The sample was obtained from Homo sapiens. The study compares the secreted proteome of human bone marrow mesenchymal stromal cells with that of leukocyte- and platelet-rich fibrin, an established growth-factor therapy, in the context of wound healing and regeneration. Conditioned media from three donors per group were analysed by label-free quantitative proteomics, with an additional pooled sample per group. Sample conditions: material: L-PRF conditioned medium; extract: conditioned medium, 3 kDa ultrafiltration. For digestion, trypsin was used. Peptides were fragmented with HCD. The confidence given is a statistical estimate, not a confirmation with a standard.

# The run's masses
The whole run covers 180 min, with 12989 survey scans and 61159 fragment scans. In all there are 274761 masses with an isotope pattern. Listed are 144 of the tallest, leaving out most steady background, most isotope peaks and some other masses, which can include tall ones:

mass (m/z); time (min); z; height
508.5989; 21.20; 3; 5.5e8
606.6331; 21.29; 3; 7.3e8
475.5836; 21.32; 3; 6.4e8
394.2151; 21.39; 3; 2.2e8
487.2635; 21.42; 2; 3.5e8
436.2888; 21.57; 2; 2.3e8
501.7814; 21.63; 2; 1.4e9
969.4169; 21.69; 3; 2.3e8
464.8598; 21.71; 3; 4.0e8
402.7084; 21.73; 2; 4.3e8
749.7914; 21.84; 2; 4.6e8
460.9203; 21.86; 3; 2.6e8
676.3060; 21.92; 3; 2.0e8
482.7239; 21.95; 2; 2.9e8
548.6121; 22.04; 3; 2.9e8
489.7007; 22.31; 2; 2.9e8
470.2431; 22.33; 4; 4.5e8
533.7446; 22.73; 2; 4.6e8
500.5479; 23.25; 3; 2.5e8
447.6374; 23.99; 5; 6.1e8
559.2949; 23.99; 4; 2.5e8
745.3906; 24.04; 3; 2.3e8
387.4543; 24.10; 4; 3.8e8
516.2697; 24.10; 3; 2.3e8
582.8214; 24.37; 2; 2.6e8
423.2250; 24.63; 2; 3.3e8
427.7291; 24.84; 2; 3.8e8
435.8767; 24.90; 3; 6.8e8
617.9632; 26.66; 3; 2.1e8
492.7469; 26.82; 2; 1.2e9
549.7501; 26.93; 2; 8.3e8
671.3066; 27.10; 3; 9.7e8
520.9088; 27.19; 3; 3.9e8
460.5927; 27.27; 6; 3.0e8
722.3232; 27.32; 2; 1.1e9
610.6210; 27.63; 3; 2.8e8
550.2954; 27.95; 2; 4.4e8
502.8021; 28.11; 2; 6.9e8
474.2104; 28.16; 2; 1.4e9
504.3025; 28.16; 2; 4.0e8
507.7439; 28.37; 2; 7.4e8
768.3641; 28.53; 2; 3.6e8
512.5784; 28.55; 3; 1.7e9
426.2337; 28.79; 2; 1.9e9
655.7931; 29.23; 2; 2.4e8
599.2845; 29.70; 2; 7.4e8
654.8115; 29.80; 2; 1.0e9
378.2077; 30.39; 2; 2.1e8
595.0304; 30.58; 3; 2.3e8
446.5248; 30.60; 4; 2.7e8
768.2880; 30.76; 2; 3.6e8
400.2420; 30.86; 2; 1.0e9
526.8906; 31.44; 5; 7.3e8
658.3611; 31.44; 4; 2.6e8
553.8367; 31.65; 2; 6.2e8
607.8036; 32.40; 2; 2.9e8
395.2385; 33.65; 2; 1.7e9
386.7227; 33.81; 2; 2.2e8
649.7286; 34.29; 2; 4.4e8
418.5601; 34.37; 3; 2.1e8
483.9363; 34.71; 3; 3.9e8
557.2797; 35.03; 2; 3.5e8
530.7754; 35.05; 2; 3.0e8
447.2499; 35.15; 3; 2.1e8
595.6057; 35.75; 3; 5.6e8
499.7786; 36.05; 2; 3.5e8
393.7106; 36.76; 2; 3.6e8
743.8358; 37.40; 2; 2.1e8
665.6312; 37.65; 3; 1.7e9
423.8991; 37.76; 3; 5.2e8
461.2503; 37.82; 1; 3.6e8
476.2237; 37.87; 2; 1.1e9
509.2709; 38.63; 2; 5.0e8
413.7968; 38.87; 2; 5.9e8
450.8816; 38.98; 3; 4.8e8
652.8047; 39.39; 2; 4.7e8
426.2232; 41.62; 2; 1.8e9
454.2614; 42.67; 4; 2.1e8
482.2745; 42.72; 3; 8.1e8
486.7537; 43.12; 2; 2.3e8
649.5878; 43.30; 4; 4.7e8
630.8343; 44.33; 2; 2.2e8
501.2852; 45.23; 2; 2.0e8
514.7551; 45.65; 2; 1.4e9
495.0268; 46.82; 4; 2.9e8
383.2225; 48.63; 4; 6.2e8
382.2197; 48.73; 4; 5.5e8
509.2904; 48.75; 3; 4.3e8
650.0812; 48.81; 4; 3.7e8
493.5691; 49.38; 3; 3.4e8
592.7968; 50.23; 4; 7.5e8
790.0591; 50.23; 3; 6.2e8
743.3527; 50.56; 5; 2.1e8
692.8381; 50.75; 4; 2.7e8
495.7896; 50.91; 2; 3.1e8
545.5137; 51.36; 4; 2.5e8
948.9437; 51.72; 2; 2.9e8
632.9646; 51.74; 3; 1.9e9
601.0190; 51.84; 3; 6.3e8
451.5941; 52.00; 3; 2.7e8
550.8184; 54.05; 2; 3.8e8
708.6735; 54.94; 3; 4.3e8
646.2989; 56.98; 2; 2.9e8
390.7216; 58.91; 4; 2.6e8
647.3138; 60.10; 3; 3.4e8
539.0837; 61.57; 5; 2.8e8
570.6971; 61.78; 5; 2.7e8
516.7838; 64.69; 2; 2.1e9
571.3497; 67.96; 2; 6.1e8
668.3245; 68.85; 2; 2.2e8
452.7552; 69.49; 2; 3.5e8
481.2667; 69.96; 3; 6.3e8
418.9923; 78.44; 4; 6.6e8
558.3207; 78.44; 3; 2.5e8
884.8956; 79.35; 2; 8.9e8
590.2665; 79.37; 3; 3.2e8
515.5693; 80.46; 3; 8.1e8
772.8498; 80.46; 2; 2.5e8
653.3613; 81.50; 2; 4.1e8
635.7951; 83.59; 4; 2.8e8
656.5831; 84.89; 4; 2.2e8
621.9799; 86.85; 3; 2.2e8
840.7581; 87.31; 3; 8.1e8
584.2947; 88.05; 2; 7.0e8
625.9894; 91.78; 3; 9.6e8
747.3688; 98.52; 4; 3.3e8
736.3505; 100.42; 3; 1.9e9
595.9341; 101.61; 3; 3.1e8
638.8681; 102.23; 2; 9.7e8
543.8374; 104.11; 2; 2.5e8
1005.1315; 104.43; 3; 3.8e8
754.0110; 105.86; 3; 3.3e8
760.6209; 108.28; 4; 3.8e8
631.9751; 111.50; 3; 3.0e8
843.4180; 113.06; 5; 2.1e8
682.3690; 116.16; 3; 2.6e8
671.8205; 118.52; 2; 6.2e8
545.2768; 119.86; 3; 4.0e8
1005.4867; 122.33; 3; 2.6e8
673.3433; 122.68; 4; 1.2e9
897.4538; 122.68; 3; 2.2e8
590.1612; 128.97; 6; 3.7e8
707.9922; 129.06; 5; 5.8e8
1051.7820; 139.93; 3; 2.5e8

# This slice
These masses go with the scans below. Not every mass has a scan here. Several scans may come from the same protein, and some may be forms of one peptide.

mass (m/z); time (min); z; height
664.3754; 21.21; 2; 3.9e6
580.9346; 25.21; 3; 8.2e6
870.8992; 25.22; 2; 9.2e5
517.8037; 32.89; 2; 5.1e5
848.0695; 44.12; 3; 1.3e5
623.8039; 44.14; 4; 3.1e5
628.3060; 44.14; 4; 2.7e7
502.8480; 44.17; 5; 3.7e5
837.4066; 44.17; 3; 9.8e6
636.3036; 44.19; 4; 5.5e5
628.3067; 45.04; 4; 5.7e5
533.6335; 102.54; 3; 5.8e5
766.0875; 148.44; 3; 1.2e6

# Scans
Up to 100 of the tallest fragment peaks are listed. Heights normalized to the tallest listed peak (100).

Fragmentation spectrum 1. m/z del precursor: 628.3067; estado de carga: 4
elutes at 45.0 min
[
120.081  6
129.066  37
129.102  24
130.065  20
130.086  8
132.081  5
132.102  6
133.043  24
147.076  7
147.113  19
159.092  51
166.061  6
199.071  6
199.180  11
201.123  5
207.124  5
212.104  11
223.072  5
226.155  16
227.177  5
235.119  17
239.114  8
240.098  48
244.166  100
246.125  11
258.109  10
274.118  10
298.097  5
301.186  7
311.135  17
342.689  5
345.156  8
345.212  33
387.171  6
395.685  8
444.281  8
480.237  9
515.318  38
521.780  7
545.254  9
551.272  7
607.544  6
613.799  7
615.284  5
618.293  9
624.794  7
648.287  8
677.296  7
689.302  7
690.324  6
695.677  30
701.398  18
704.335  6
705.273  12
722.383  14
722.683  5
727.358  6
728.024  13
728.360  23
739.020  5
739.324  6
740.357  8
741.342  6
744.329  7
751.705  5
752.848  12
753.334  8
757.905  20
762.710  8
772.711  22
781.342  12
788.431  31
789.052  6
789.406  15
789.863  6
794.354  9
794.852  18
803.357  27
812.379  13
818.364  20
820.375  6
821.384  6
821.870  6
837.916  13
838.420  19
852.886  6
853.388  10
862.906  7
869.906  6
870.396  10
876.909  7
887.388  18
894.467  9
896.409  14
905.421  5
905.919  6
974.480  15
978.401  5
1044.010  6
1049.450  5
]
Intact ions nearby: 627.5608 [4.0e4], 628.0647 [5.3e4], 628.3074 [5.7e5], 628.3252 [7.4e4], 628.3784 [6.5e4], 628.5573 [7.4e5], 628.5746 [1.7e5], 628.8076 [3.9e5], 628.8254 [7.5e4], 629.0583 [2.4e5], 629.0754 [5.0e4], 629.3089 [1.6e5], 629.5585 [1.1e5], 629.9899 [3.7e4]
Shortlist:
1) EQAPHC(+57.02)IC(+57.02)ANGRQTVSWAVTPK (confident, 99%)
Protein: Alpha-2-macroglobulin (A2M, P01023)
Annotated peaks: y2 = 244.166 | immonium W = 159.092 | b2-H2O = 240.098 | y5 = 515.318 | y3 = 345.212 | y7 = 788.431 | y18³⁺ = 695.677 | b14-H2O²⁺ = 803.357 | immonium C(cam) = 133.043 | y1-H2O = 129.102 | y19³⁺+i = 728.360 | y14²⁺ = 757.905 | b7-H2O = 818.364 | y15²⁺+i = 838.420 | y1 = 147.113 | y6 = 701.398 | b3-H2O = 311.135 | PH internal = 235.119 | y2-H2O = 226.155 | y17²⁺ = 974.480 | b16-H2O²⁺ = 896.409 | y13²⁺ = 722.383 | y19³⁺ = 728.024 | y15²⁺ = 837.916 | b6-H2O = 705.273 | SW-CO internal = 246.125 | b15-NH3²⁺ = 853.388 | SW internal = 274.118 | b2 = 258.109 | b5-H2O = 545.254 | y16²⁺ = 894.467 | y4 = 444.281 | SWA internal = 345.156 | y1-NH3 = 130.086 | b16²⁺+i = 905.919 | b15-H2O²⁺ = 852.886 | b8-H2O = 978.401 | HC(+57.02) internal = 298.097 | PH-CO internal = 207.124 | TV internal = 201.123 | y6-NH3²⁺ = 342.689 | b16²⁺ = 905.421 | y20³⁺ = 751.705

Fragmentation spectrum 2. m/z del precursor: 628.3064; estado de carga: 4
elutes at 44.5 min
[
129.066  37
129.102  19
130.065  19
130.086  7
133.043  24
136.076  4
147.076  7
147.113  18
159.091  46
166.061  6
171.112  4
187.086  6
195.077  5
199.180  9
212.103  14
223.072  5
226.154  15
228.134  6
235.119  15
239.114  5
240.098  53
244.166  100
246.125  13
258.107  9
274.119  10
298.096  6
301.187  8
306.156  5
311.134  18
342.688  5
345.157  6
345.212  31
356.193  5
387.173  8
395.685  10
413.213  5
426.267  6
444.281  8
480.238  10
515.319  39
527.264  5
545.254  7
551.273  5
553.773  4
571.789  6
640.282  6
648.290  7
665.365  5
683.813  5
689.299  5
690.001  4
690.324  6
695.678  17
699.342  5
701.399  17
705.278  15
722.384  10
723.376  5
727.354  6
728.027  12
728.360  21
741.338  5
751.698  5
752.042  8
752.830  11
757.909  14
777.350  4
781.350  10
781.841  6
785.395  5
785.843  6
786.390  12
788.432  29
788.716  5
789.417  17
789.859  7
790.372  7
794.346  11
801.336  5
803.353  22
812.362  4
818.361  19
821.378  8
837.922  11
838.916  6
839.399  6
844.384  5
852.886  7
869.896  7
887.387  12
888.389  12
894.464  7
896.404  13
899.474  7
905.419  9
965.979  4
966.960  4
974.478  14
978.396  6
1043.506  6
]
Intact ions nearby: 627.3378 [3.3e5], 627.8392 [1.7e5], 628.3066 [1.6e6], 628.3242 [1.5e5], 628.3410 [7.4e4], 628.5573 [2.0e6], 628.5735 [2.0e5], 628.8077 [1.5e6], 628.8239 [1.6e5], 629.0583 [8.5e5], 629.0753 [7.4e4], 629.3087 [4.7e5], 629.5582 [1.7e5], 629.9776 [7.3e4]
The same precursor as scan 1. The peaks in common include that scan's y13²⁺, y14²⁺, y15²⁺, y16²⁺, y17²⁺, y18³⁺, y19³⁺ and y20³⁺.
Shortlist:
1) EQAPHC(+57.02)IC(+57.02)ANGRQTVSWAVTPK (confident, 99%)
Protein: Alpha-2-macroglobulin (A2M, P01023)
Annotated peaks: y2 = 244.166 | b2-H2O = 240.098 | immonium W = 159.091 | y5 = 515.319 | y3 = 345.212 | y7 = 788.432 | immonium C(cam) = 133.043 | b14-H2O²⁺ = 803.353 | y19³⁺+i = 728.360 | y1-H2O = 129.102 | b7-H2O = 818.361 | y1 = 147.113 | b3-H2O = 311.134 | y18³⁺ = 695.678 | y6 = 701.399 | PH internal = 235.119 | y2-H2O = 226.154 | b6-H2O = 705.278 | y14²⁺ = 757.909 | y17²⁺ = 974.478 | SW-CO internal = 246.125 | b16-H2O²⁺ = 896.404 | y19³⁺ = 728.027 | b13-H2O²⁺ = 752.830 | y15²⁺ = 837.922 | SW internal = 274.119 | y13²⁺ = 722.384 | b2 = 258.107 | b16²⁺ = 905.419 | y4 = 444.281 | b5-H2O = 545.254 | y1-NH3 = 130.086 | y16²⁺ = 894.464 | b15-H2O²⁺ = 852.886 | b8-H2O = 978.396 | y4-H2O = 426.267 | HC(+57.02) internal = 298.096 | IC(+57.02)A internal = 345.157 | b12-NH3²⁺ = 689.299 | y6-NH3²⁺ = 342.688 | APH internal = 306.156 | y12²⁺ = 665.365 | y20³⁺ = 751.698 | AV internal = 171.112 | b14²⁺ = 812.362 | y17-NH3²⁺ = 965.979

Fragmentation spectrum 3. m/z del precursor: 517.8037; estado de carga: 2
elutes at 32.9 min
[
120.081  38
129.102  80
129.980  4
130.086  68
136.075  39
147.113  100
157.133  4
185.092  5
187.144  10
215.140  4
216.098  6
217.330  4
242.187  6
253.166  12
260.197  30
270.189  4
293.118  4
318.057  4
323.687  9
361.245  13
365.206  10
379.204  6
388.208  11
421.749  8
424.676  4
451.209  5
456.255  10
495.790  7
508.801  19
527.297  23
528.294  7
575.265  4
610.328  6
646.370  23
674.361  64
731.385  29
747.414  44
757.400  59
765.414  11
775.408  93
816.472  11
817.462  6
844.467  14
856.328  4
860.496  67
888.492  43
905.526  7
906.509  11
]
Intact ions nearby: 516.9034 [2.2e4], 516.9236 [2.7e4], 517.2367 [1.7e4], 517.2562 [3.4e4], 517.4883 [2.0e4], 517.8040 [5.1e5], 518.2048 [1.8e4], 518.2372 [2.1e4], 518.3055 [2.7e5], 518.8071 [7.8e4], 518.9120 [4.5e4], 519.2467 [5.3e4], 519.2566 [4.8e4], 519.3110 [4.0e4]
Shortlist:
1) IRGEAFTLK (confident, 99%)
Protein: Alpha-2-macroglobulin (A2M, P01023)
Annotated peaks: y1 = 147.113 | b7 = 775.408 | y1-H2O = 129.102 | y1-NH3 = 130.086 | a8 = 860.496 | b6 = 674.361 | b7-H2O = 757.400 | a7 = 747.414 | b8 = 888.492 | immonium F = 120.081 | y2 = 260.197 | b5 = 527.297 | a6 = 646.370 | prec-H2O²⁺ = 508.801 | y3 = 361.245 | b2-NH3 = 253.166 | y7 = 765.414 | b7²⁺ = 388.208 | b4 = 456.255 | TL-CO internal = 187.144 | y2-H2O = 242.187 | b7-H2O²⁺ = 379.204 | b2 = 270.189 | TL internal = 215.140

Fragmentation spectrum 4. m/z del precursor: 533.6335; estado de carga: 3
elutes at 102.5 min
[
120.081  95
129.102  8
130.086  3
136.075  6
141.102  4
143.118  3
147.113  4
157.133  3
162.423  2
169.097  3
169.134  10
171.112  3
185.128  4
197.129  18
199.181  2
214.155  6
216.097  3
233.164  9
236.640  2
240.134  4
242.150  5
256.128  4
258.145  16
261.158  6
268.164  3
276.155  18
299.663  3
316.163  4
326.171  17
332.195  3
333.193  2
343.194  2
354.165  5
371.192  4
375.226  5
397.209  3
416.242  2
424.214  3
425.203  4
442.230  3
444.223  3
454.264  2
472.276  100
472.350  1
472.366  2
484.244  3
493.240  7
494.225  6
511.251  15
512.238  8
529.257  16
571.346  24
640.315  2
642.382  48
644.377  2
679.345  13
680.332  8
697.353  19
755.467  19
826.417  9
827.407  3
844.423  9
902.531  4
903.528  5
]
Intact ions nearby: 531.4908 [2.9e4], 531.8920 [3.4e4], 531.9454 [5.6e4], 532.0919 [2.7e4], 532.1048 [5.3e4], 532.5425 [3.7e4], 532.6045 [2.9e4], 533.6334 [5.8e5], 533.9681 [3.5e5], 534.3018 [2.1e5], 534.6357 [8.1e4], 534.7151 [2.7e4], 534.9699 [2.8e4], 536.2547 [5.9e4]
Shortlist:
1) QLEASPAFLAVPVEK (confident, 99%)
Protein: Alpha-2-macroglobulin (A2M, P01023)
Annotated peaks: y4 = 472.276 | immonium F = 120.081 | y6 = 642.382 | y5 = 571.346 | b7 = 697.353 | y7 = 755.467 | y2 = 276.155 | VP internal = 197.129 | PVE internal = 326.171 | b5 = 529.257 | y2-H2O = 258.145 | b5-H2O = 511.251 | b7-H2O = 679.345 | VP-CO internal = 169.134 | b8 = 844.423 | FL-CO internal = 233.164 | b8-H2O = 826.417 | b7-NH3 = 680.332 | b5-NH3 = 512.238 | y1-H2O = 129.102 | FL internal = 261.158 | a2 = 214.155 | b2 = 242.150 | b3-NH3 = 354.165 | y8+i = 903.528 | y3 = 375.226 | y8 = 902.531 | y1 = 147.113 | PA-CO internal = 141.102 | LA internal = 185.128 | ASP internal = 256.128 | b3 = 371.192 | b4-NH3 = 425.203 | AFL internal = 332.195 | b4 = 442.230 | b4-H2O = 424.214 | LA-CO internal = 157.133 | AVP internal = 268.164 | y1-NH3 = 130.086 | AV-CO internal = 143.118 | PA internal = 169.097 | AV internal = 171.112 | y4-H2O = 454.264 | a3 = 343.194 | y4²⁺ = 236.640

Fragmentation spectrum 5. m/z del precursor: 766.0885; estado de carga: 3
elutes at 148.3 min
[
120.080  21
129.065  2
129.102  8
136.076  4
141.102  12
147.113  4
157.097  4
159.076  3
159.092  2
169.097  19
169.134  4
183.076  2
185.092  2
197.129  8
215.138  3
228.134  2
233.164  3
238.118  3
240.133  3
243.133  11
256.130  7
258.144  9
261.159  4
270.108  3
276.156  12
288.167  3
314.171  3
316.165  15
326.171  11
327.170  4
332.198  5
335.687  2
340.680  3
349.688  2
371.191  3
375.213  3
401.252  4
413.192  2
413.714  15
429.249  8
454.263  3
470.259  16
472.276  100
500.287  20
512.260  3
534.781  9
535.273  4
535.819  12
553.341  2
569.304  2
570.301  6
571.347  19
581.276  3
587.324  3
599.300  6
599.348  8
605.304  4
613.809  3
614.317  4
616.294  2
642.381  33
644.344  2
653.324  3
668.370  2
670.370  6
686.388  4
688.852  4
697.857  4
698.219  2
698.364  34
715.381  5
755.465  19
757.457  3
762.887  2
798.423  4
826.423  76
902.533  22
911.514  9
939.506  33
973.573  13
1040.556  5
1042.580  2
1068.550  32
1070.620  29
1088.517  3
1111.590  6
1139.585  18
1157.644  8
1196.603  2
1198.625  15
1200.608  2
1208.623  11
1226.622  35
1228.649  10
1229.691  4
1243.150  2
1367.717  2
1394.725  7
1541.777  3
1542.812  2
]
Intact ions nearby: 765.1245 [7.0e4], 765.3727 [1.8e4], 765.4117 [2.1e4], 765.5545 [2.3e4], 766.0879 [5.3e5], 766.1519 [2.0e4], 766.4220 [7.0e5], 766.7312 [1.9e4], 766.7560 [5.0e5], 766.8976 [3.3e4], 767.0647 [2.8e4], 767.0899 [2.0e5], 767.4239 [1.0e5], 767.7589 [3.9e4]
Relative to scan 4, this peptide measures about 697.36 Da heavier. The peaks in common include that scan's y1, y2, y4, y5, y6, y7 and y8. Moved by the same mass: scan 4's b2 to 939.506 (b8 here), b3 to 1068.550 (b9 here), b4 to 1139.585 (b10 here), b5 to 1226.622 (b11 here), b7 to 1394.725 (b13 here).
Shortlist:
1) C(+39.99)IRVSVQLEASPAFLAVPVEK (likely, 70%)
Protein: Alpha-2-macroglobulin (A2M, P01023), if the peptide is right
Annotated peaks: y4 = 472.276 | b7 = 826.423 | b11 = 1226.622 | b6 = 698.364 | b8 = 939.506 | y6 = 642.381 | b9 = 1068.550 | y10 = 1070.620 | y8 = 902.533 | immonium F = 120.080 | PAFLA internal = 500.287 | y7 = 755.465 | PA internal = 169.097 | y5 = 571.347 | b10 = 1139.585 | b8²⁺ = 470.259 | PAF internal = 316.165 | a11 = 1198.625 | b7²⁺ = 413.714 | y9 = 973.573 | y10²⁺ = 535.819 | PA-CO internal = 141.102 | y2 = 276.156 | PVE internal = 326.171 | LE internal = 243.133 | b11-H2O = 1208.623 | b9²⁺ = 534.781 | y2-H2O = 258.144 | a8 = 911.514 | PAFL internal = 429.249 | y11 = 1157.644 | y1-H2O = 129.102 | VP internal = 197.129 | b13 = 1394.725 | ASP internal = 256.130 | b5 = 599.300 | a10 = 1111.590 | y13-H2O²⁺ = 670.370 | b10²⁺ = 570.301 | a9 = 1040.556 | AFL internal = 332.198 | a7 = 798.423 | y1 = 147.113 | VP-CO internal = 169.134 | b13²⁺ = 697.857 | b13-H2O²⁺ = 688.852 | b11-NH3²⁺ = 605.304 | FL internal = 261.159 | SP-CO internal = 157.097 | LEA internal = 314.171 | b4 = 512.260 | FL-CO internal = 233.164 | b12-H2O²⁺ = 653.324 | b14 = 1541.777 | AS internal = 159.076 | ASP-H2O internal = 238.118 | b6-H2O²⁺ = 340.680 | b5-H2O = 581.276 | b11²⁺ = 613.809 | QLE internal = 371.191 | y4-H2O = 454.263 | LE-CO internal = 215.138 | VQ internal = 228.134 | b3 = 413.192 | b14-NH3²⁺ = 762.887 | y5-H2O = 553.341 | b6²⁺ = 349.688 | SP internal = 185.092

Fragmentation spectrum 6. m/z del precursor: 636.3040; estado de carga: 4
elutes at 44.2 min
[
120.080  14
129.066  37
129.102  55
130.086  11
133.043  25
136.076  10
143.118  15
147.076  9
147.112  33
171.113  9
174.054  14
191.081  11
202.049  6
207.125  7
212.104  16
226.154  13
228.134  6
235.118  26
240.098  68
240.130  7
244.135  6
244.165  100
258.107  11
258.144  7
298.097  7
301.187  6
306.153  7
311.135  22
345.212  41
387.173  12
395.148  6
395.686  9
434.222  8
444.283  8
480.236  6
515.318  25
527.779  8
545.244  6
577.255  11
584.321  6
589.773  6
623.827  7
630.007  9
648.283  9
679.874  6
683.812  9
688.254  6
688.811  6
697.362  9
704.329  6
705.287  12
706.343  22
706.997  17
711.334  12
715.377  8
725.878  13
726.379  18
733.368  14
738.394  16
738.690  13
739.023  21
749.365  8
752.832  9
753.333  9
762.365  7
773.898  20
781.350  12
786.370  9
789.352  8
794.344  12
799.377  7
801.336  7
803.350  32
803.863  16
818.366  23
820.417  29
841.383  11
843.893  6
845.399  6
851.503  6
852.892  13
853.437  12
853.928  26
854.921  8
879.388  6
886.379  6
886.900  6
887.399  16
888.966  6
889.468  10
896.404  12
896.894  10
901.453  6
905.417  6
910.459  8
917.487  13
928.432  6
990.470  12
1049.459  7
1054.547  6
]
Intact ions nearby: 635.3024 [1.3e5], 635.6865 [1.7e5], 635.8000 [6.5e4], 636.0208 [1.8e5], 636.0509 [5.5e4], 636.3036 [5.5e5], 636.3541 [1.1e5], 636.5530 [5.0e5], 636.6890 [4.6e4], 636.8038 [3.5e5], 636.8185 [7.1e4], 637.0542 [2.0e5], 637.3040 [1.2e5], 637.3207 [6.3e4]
Relative to scan 1, the neutral mass is about 31.99 Da heavier. Shared peaks include scan 1's b2, b16²⁺, y1, y2, y3, y4 and y5. Moved by the same mass, divided by the ion's charge: that scan's y7 to 820.417, y13²⁺ to 738.394, y14²⁺ to 773.898, y15²⁺ to 853.928, y16²⁺ to 910.459.
Shortlist:
1) EQAPHC(+57.02)IC(+57.02)ANGRQTVSW(+31.99)AVTPK (probable, 90%)
Protein: Alpha-2-macroglobulin (A2M, P01023)
Annotated peaks: y2 = 244.165 | b2-H2O = 240.098 | y1-H2O = 129.102 | y3 = 345.212 | y1 = 147.112 | b14-H2O²⁺ = 803.350 | y7 = 820.417 | y15²⁺ = 853.928 | PH internal = 235.118 | immonium C(cam) = 133.043 | y5 = 515.318 | b7-H2O = 818.366 | y18³⁺ = 706.343 | b3-H2O = 311.135 | y19³⁺+i = 739.023 | y14²⁺ = 773.898 | y13²⁺ = 738.394 | AV-CO internal = 143.118 | y19³⁺ = 738.690 | y2-H2O = 226.154 | b15-H2O²⁺ = 852.892 | b6-H2O = 705.287 | b16-H2O²⁺ = 896.404 | y17²⁺ = 990.470 | b2 = 258.107 | y1-NH3 = 130.086 | b16-NH3²⁺ = 896.894 | b13-NH3²⁺ = 753.333 | AV internal = 171.113 | b13-H2O²⁺ = 752.832 | y4 = 444.283 | y6-H2O = 715.377 | y16²⁺ = 910.459 | b21³⁺ = 799.377 | y20³⁺ = 762.365 | PH-CO internal = 207.125 | HC(+57.02) internal = 298.097 | b12-H2O²⁺ = 688.811 | PHC(+57.02) internal = 395.148 | y15-NH3²⁺ = 845.399 | b16²⁺ = 905.417 | b5-H2O = 545.244 | y16-H2O²⁺ = 901.453

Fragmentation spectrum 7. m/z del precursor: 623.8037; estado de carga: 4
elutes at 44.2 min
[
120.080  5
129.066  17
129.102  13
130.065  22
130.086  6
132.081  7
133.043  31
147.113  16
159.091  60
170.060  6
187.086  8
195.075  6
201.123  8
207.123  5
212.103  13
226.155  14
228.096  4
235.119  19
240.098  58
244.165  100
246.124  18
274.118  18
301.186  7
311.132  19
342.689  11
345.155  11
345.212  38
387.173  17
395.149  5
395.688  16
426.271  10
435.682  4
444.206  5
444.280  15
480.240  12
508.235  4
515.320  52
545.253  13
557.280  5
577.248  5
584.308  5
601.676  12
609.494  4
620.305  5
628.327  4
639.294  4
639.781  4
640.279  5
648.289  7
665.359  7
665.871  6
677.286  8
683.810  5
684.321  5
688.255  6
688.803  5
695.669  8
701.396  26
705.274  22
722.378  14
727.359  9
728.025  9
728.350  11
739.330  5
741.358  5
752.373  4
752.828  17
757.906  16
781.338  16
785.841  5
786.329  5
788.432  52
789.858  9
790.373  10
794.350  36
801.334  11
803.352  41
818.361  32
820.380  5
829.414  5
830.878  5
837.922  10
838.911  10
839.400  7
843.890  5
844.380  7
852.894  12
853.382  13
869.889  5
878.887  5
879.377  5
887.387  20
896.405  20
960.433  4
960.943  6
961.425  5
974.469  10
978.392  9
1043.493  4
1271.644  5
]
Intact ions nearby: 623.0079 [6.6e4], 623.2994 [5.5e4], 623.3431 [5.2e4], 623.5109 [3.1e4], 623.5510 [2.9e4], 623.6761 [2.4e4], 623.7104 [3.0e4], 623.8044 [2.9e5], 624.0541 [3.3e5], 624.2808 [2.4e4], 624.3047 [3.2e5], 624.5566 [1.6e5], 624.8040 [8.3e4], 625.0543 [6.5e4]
Against scan 2, the neutral mass is about 18.01 Da lighter. The peaks in common include that scan's y7, y12²⁺, y13²⁺, y14²⁺, y15²⁺, y17²⁺, y18³⁺ and y19³⁺. Shifted by that mass, divided by the ion's charge: scan 2's b2 to 240.098, b14²⁺ to 803.352, b16²⁺ to 896.405.
Shortlist:
1) (-18.01)-EQAPHC(+57.02)IC(+57.02)ANGRQTVSWAVTPK (likely, 75%)
Protein: Alpha-2-macroglobulin (A2M, P01023), if the peptide is right
Annotated peaks: y2 = 244.165 | immonium W = 159.091 | b2 = 240.098 | y7 = 788.432 | y5 = 515.320 | b14²⁺ = 803.352 | y3 = 345.212 | b14-H2O²⁺ = 794.350 | b7 = 818.361 | immonium C(cam) = 133.043 | y6 = 701.396 | b6 = 705.274 | b16²⁺ = 896.405 | b16-H2O²⁺ = 887.387 | b3 = 311.132 | PH internal = 235.119 | SW-CO internal = 246.124 | SW internal = 274.118 | b13²⁺ = 752.828 | y1 = 147.113 | y14²⁺ = 757.906 | y4 = 444.280 | y2-H2O = 226.155 | y13²⁺ = 722.378 | a2 = 212.103 | b5 = 545.253 | y1-H2O = 129.102 | b15²⁺ = 852.894 | y6-NH3²⁺ = 342.689 | SWA internal = 345.155 | b7-NH3 = 801.334 | y15²⁺ = 837.922 | y17²⁺ = 974.469 | y4-H2O = 426.271 | y19³⁺ = 728.025 | b8 = 978.392 | a6 = 677.286 | TV internal = 201.123 | y18³⁺ = 695.669 | b15-NH3²⁺ = 844.380 | y12²⁺ = 665.359 | y1-NH3 = 130.086 | b6-NH3 = 688.255 | PHC(+57.02) internal = 395.149 | y15-NH3²⁺ = 829.414 | b12²⁺ = 688.803 | b15-H2O²⁺ = 843.890 | PH-CO internal = 207.123 | PHC(+57.02)I internal = 508.235

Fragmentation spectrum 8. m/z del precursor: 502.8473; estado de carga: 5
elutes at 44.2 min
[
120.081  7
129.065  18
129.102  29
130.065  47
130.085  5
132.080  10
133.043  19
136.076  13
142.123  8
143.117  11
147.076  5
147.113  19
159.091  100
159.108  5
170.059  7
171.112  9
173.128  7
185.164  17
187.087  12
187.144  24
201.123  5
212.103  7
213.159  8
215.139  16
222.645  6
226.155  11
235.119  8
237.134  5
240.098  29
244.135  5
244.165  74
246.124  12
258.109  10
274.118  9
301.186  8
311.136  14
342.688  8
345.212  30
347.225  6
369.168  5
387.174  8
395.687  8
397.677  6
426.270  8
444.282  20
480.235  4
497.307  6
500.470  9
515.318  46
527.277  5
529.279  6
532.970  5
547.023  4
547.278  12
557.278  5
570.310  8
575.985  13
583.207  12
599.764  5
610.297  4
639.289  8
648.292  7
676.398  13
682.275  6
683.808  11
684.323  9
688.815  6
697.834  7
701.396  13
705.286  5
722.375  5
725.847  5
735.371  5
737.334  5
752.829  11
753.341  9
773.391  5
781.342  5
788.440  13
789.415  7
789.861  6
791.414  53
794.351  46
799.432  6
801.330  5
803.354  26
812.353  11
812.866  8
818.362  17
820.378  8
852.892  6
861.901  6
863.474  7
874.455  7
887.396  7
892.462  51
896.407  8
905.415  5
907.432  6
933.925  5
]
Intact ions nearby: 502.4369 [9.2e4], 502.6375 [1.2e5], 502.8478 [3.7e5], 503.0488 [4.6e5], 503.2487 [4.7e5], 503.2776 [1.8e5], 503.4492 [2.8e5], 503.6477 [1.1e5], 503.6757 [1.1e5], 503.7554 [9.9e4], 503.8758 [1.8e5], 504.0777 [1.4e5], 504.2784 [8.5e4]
Same neutral mass as scan 1, in a different charge state. Recurring here: that scan's b16²⁺, y1, y2, y3, y4, y5, y6 and y7.
Shortlist:
1) EQAPHC(+57.02)IC(+57.02)ANGRQTVSWAVTPK (probable, 90%)
Protein: Alpha-2-macroglobulin (A2M, P01023)
Annotated peaks: immonium W = 159.091 | y2 = 244.165 | y5 = 515.318 | y3 = 345.212 | y1-H2O = 129.102 | b2-H2O = 240.098 | b14-H2O²⁺ = 803.354 | y4 = 444.282 | immonium C(cam) = 133.043 | y1 = 147.113 | b7-H2O = 818.362 | b3-H2O = 311.136 | y6 = 701.396 | y7 = 788.440 | y2-H2O = 226.155 | b13-H2O²⁺ = 752.829 | b14²⁺ = 812.353 | b2 = 258.109 | y4-H2O = 426.270 | y6-NH3²⁺ = 342.688 | b16-H2O²⁺ = 896.407 | b15²⁺ = 861.901 | b15-H2O²⁺ = 852.892 | y5-H2O = 497.307 | y4²⁺ = 222.645 | b16²⁺ = 905.415 | b6-H2O = 705.286 | y1-NH3 = 130.085

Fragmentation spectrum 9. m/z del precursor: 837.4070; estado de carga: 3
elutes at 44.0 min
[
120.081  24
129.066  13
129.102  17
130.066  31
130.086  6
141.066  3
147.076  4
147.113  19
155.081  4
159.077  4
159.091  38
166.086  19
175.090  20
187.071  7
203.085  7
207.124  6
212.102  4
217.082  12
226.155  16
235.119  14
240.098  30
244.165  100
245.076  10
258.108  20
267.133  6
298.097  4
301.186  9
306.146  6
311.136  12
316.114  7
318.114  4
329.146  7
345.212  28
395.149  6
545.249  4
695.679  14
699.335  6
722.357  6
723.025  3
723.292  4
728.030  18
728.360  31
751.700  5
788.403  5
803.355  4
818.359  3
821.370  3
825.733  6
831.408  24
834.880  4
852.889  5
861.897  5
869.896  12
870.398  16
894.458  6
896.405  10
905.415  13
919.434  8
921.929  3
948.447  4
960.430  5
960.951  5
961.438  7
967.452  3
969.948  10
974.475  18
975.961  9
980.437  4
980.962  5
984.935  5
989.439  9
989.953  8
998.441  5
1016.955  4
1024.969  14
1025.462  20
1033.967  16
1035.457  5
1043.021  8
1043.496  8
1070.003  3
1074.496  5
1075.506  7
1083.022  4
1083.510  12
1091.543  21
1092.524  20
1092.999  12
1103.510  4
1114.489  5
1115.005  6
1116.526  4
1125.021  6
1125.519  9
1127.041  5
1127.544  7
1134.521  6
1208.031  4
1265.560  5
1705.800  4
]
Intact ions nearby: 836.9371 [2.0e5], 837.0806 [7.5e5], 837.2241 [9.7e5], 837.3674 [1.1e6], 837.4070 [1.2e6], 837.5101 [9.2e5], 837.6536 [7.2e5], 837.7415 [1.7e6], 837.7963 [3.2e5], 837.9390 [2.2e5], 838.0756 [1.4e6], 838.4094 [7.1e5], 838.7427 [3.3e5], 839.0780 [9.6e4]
The same neutral mass as scan 8, in a different charge state and at about the same time. The peaks in common include scan 8's b2, b15²⁺, b16²⁺, y1, y2 and y3.
Shortlist:
1) EQAPHC(+57.02)IC(+57.02)ANGRQTVSWAVTPK (confident, 99%)
Protein: Alpha-2-macroglobulin (A2M, P01023)
Annotated peaks: y2 = 244.165 | immonium W = 159.091 | y19³⁺+i = 728.360 | b2-H2O = 240.098 | y3 = 345.212 | prec-H2O³⁺ = 831.408 | y19²⁺ = 1091.543 | b2 = 258.108 | b18-NH3²⁺ = 1025.462 | y1 = 147.113 | y17²⁺ = 974.475 | y19³⁺ = 728.030 | y1-H2O = 129.102 | y2-H2O = 226.155 | b18²⁺ = 1033.967 | PH internal = 235.119 | b18-H2O²⁺ = 1024.969 | b16²⁺ = 905.415 | b3-H2O = 311.136 | b19²⁺ = 1083.510 | b16-H2O²⁺ = 896.405 | b17-H2O²⁺ = 989.439 | b20-NH3²⁺ = 1125.519 | y18²⁺ = 1043.021 | b17-NH3²⁺ = 989.953 | y20²⁺+i = 1127.544 | b3 = 329.146 | y16²⁺ = 894.458 | b20-H2O²⁺ = 1125.021 | PHC(+57.02) internal = 395.149 | y1-NH3 = 130.086 | PH-CO internal = 207.124 | b15-H2O²⁺ = 852.889 | b19-H2O²⁺ = 1074.496 | b15²⁺ = 861.897 | y20²⁺ = 1127.041 | y20³⁺ = 751.700 | b17²⁺ = 998.441 | b5-H2O = 545.249 | b6 = 723.292 | b14-H2O²⁺ = 803.355 | y19-NH3²⁺ = 1083.022 | HC(+57.02) internal = 298.097 | b7-H2O = 818.359

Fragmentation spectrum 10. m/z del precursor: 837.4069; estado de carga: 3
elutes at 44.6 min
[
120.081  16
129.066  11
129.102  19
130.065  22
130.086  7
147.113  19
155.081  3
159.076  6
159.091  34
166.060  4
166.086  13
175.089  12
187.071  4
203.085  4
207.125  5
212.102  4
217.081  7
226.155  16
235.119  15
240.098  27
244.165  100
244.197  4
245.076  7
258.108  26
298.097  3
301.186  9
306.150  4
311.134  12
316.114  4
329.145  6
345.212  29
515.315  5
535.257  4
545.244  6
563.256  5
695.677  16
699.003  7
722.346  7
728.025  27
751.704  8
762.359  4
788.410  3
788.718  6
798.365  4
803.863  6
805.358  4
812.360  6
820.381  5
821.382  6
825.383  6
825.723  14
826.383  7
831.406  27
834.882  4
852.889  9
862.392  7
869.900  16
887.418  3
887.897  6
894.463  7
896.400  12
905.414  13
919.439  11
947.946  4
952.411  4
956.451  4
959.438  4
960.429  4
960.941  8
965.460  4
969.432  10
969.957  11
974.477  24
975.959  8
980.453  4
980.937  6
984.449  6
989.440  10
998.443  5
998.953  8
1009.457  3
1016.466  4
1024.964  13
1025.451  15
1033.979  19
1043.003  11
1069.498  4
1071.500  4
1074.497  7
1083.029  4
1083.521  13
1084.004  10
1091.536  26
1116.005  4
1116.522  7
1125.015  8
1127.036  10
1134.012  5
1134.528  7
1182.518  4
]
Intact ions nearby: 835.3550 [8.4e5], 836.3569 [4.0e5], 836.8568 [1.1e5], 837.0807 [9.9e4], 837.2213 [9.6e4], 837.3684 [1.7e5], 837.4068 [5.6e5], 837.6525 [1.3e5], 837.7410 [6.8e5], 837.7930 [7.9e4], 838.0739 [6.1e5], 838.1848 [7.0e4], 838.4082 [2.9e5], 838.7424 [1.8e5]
Same precursor as scan 9. The peaks in common include scan 9's y3, y16²⁺, y17²⁺, y18²⁺, y19²⁺, y19³⁺, y20²⁺ and y20³⁺.
Shortlist:
1) EQAPHC(+57.02)IC(+57.02)ANGRQTVSWAVTPK (confident, 99%)
Protein: Alpha-2-macroglobulin (A2M, P01023)
Annotated peaks: y2 = 244.165 | immonium W = 159.091 | y3 = 345.212 | y19³⁺ = 728.025 | prec-H2O³⁺ = 831.406 | b2-H2O = 240.098 | b2 = 258.108 | y19²⁺ = 1091.536 | y17²⁺ = 974.477 | y1 = 147.113 | b18²⁺ = 1033.979 | y1-H2O = 129.102 | y2-H2O = 226.155 | b18-NH3²⁺ = 1025.451 | PH internal = 235.119 | b16²⁺ = 905.414 | b18-H2O²⁺ = 1024.964 | b3-H2O = 311.134 | b16-H2O²⁺ = 896.400 | y18²⁺ = 1043.003 | b17-H2O²⁺ = 989.440 | y20²⁺ = 1127.036 | b15-H2O²⁺ = 852.889 | y20³⁺ = 751.704 | b17²⁺+i = 998.953 | b20-H2O²⁺ = 1125.015 | y16²⁺ = 894.463 | y1-NH3 = 130.086 | b19-H2O²⁺ = 1074.497 | b3 = 329.145 | b14²⁺ = 812.360 | b5-H2O = 545.244 | b5 = 563.256 | b17²⁺ = 998.443 | y5 = 515.315 | PH-CO internal = 207.125 | b20²⁺ = 1134.012 | y19-NH3²⁺ = 1083.029 | a5 = 535.257 | y17-H2O²⁺ = 965.460 | HC(+57.02) internal = 298.097

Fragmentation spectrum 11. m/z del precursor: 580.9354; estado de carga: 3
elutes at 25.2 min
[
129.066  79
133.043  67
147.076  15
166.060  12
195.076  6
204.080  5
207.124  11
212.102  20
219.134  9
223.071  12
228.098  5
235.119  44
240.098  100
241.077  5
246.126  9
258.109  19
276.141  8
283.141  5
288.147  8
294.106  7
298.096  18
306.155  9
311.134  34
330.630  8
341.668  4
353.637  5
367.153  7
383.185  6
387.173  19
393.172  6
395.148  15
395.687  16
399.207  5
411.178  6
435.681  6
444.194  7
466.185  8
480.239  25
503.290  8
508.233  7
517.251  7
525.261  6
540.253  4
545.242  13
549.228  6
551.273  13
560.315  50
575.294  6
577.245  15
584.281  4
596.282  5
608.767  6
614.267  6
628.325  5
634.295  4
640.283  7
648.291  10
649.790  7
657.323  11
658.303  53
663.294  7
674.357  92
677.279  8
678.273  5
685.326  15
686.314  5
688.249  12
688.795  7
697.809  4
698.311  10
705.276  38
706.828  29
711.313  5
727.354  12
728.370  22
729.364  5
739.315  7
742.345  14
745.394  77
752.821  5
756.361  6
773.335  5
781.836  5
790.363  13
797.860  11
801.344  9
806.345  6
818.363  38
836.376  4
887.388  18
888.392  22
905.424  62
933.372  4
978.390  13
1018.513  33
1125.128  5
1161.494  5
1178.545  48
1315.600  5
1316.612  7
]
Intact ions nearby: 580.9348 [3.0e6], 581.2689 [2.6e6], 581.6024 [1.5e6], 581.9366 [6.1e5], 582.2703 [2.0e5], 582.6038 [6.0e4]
Against scan 10, this peptide measures about 769.41 Da lighter. Shared peaks include that scan's b2. Moved by the same mass, divided by the ion's charge: scan 10's y18²⁺ to 658.303 (y11²⁺ here), y19²⁺ to 706.828 (y12²⁺ here), y20²⁺ to 742.345 (y13²⁺ here).
Shortlist:
1) EQAPHC(+57.02)IC(+57.02)ANGRQTV (confident, 99%)
Protein: Alpha-2-macroglobulin (A2M, P01023)
Annotated peaks: b2-H2O = 240.098 | y6 = 674.357 | y7 = 745.394 | immonium C(cam) = 133.043 | y8 = 905.424 | y11²⁺ = 658.303 | y5 = 560.315 | y10 = 1178.545 | PH internal = 235.119 | b7-H2O = 818.363 | b6-H2O = 705.276 | b3-H2O = 311.134 | y9 = 1018.513 | y12²⁺ = 706.828 | y8-NH3 = 888.392 | y7-NH3 = 728.370 | b2 = 258.109 | HC(+57.02) internal = 298.096 | PHC(+57.02) internal = 395.148 | y13²⁺ = 742.345 | b8-H2O = 978.390 | b5-H2O = 545.242 | y14-NH3²⁺ = 797.860 | PH-CO internal = 207.124 | y6-NH3 = 657.323 | y12-NH3²⁺ = 698.311 | y2 = 219.134 | APH internal = 306.155 | APHC(+57.02) internal = 466.185 | y4 = 503.290 | PHC(+57.02)I internal = 508.233 | y11-NH3²⁺ = 649.790 | b12-H2O²⁺ = 688.795 | y11+i = 1316.612 | HC(+57.02)I internal = 411.178 | y11 = 1315.600 | ANGR internal = 399.207 | b6-NH3²⁺ = 353.637 | b13-H2O²⁺ = 752.821 | b12²⁺ = 697.809 | b7 = 836.376

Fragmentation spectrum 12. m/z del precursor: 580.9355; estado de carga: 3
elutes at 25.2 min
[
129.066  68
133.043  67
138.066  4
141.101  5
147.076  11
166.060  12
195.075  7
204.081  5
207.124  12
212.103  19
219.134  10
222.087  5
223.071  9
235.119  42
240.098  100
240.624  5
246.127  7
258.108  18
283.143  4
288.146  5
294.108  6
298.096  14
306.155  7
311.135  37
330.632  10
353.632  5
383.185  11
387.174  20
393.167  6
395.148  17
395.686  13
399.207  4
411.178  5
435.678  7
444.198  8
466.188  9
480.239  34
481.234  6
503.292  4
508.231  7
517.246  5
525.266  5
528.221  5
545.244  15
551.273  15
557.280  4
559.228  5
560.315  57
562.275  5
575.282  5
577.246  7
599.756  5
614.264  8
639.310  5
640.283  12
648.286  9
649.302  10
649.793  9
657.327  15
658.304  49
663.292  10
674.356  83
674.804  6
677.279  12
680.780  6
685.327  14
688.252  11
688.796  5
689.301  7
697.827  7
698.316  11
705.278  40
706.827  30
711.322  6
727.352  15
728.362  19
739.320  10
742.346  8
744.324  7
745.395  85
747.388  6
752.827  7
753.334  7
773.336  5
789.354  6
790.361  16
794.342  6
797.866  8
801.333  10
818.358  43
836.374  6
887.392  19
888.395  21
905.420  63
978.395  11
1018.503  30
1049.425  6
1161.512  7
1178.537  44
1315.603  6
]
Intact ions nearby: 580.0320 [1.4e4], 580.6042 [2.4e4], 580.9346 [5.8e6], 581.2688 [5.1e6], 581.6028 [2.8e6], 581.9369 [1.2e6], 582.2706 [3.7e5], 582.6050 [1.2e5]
The same precursor as scan 11 and at about the same time. Recurring here: that scan's y7, y8, y9, y10, y11, y11²⁺, y12²⁺ and y13²⁺.
Shortlist:
1) EQAPHC(+57.02)IC(+57.02)ANGRQTV (confident, 99%)
Protein: Alpha-2-macroglobulin (A2M, P01023)
Annotated peaks: b2-H2O = 240.098 | y7 = 745.395 | y6 = 674.356 | immonium C(cam) = 133.043 | y8 = 905.420 | y5 = 560.315 | y11²⁺ = 658.304 | y10 = 1178.537 | b7-H2O = 818.358 | PH internal = 235.119 | b6-H2O = 705.278 | b3-H2O = 311.135 | y12²⁺ = 706.827 | y9 = 1018.503 | y8-NH3 = 888.395 | y7-NH3 = 728.362 | b2 = 258.108 | PHC(+57.02) internal = 395.148 | b5-H2O = 545.244 | y6-NH3 = 657.327 | HC(+57.02) internal = 298.096 | PH-CO internal = 207.124 | b8-H2O = 978.395 | y12-NH3²⁺ = 698.316 | y2 = 219.134 | y11-H2O²⁺ = 649.302 | APHC(+57.02) internal = 466.188 | y11-NH3²⁺ = 649.793 | y13²⁺ = 742.346 | y14-NH3²⁺ = 797.866 | PHC(+57.02)I internal = 508.231 | y10-NH3 = 1161.512 | y12-H2O²⁺ = 697.827 | b13-H2O²⁺+i = 753.334 | APH internal = 306.155 | b12-NH3²⁺ = 689.301 | b13-H2O²⁺ = 752.827 | b9-H2O = 1049.425 | b7 = 836.374 | y11 = 1315.603 | HC(+57.02)I internal = 411.178 | b12-H2O²⁺ = 688.796 | b6-NH3²⁺ = 353.632 | y4 = 503.292 | ANGR internal = 399.207

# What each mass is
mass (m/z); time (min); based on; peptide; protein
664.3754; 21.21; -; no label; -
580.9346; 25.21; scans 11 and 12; EQAPHC(+57.02)IC(+57.02)ANGRQTV; A2M
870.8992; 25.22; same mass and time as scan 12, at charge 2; EQAPHC(+57.02)IC(+57.02)ANGRQTV; A2M
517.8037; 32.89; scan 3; IRGEAFTLK; A2M
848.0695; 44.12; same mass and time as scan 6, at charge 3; EQAPHC(+57.02)IC(+57.02)ANGRQTVSW(+31.99)AVTPK; A2M
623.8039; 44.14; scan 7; (-18.01)-EQAPHC(+57.02)IC(+57.02)ANGRQTVSWAVTPK (uncertain); A2M, if the peptide is right
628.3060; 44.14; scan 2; EQAPHC(+57.02)IC(+57.02)ANGRQTVSWAVTPK; A2M
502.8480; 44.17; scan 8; EQAPHC(+57.02)IC(+57.02)ANGRQTVSWAVTPK; A2M
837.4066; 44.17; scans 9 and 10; EQAPHC(+57.02)IC(+57.02)ANGRQTVSWAVTPK; A2M
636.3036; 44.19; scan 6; EQAPHC(+57.02)IC(+57.02)ANGRQTVSW(+31.99)AVTPK; A2M
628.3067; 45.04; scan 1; EQAPHC(+57.02)IC(+57.02)ANGRQTVSWAVTPK; A2M
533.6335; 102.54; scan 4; QLEASPAFLAVPVEK; A2M
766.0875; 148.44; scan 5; C(+39.99)IRVSVQLEASPAFLAVPVEK (uncertain); A2M, if the peptide is right

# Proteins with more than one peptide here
- Scans 1, 2, 3, 4, 6, 8, 9, 10, 11 and 12: 4 peptides of Alpha-2-macroglobulin (A2M, P01023). These scans cover residues 803-811 and 827-863 of its 1474 residues. Scans 5 and 7 may belong here too.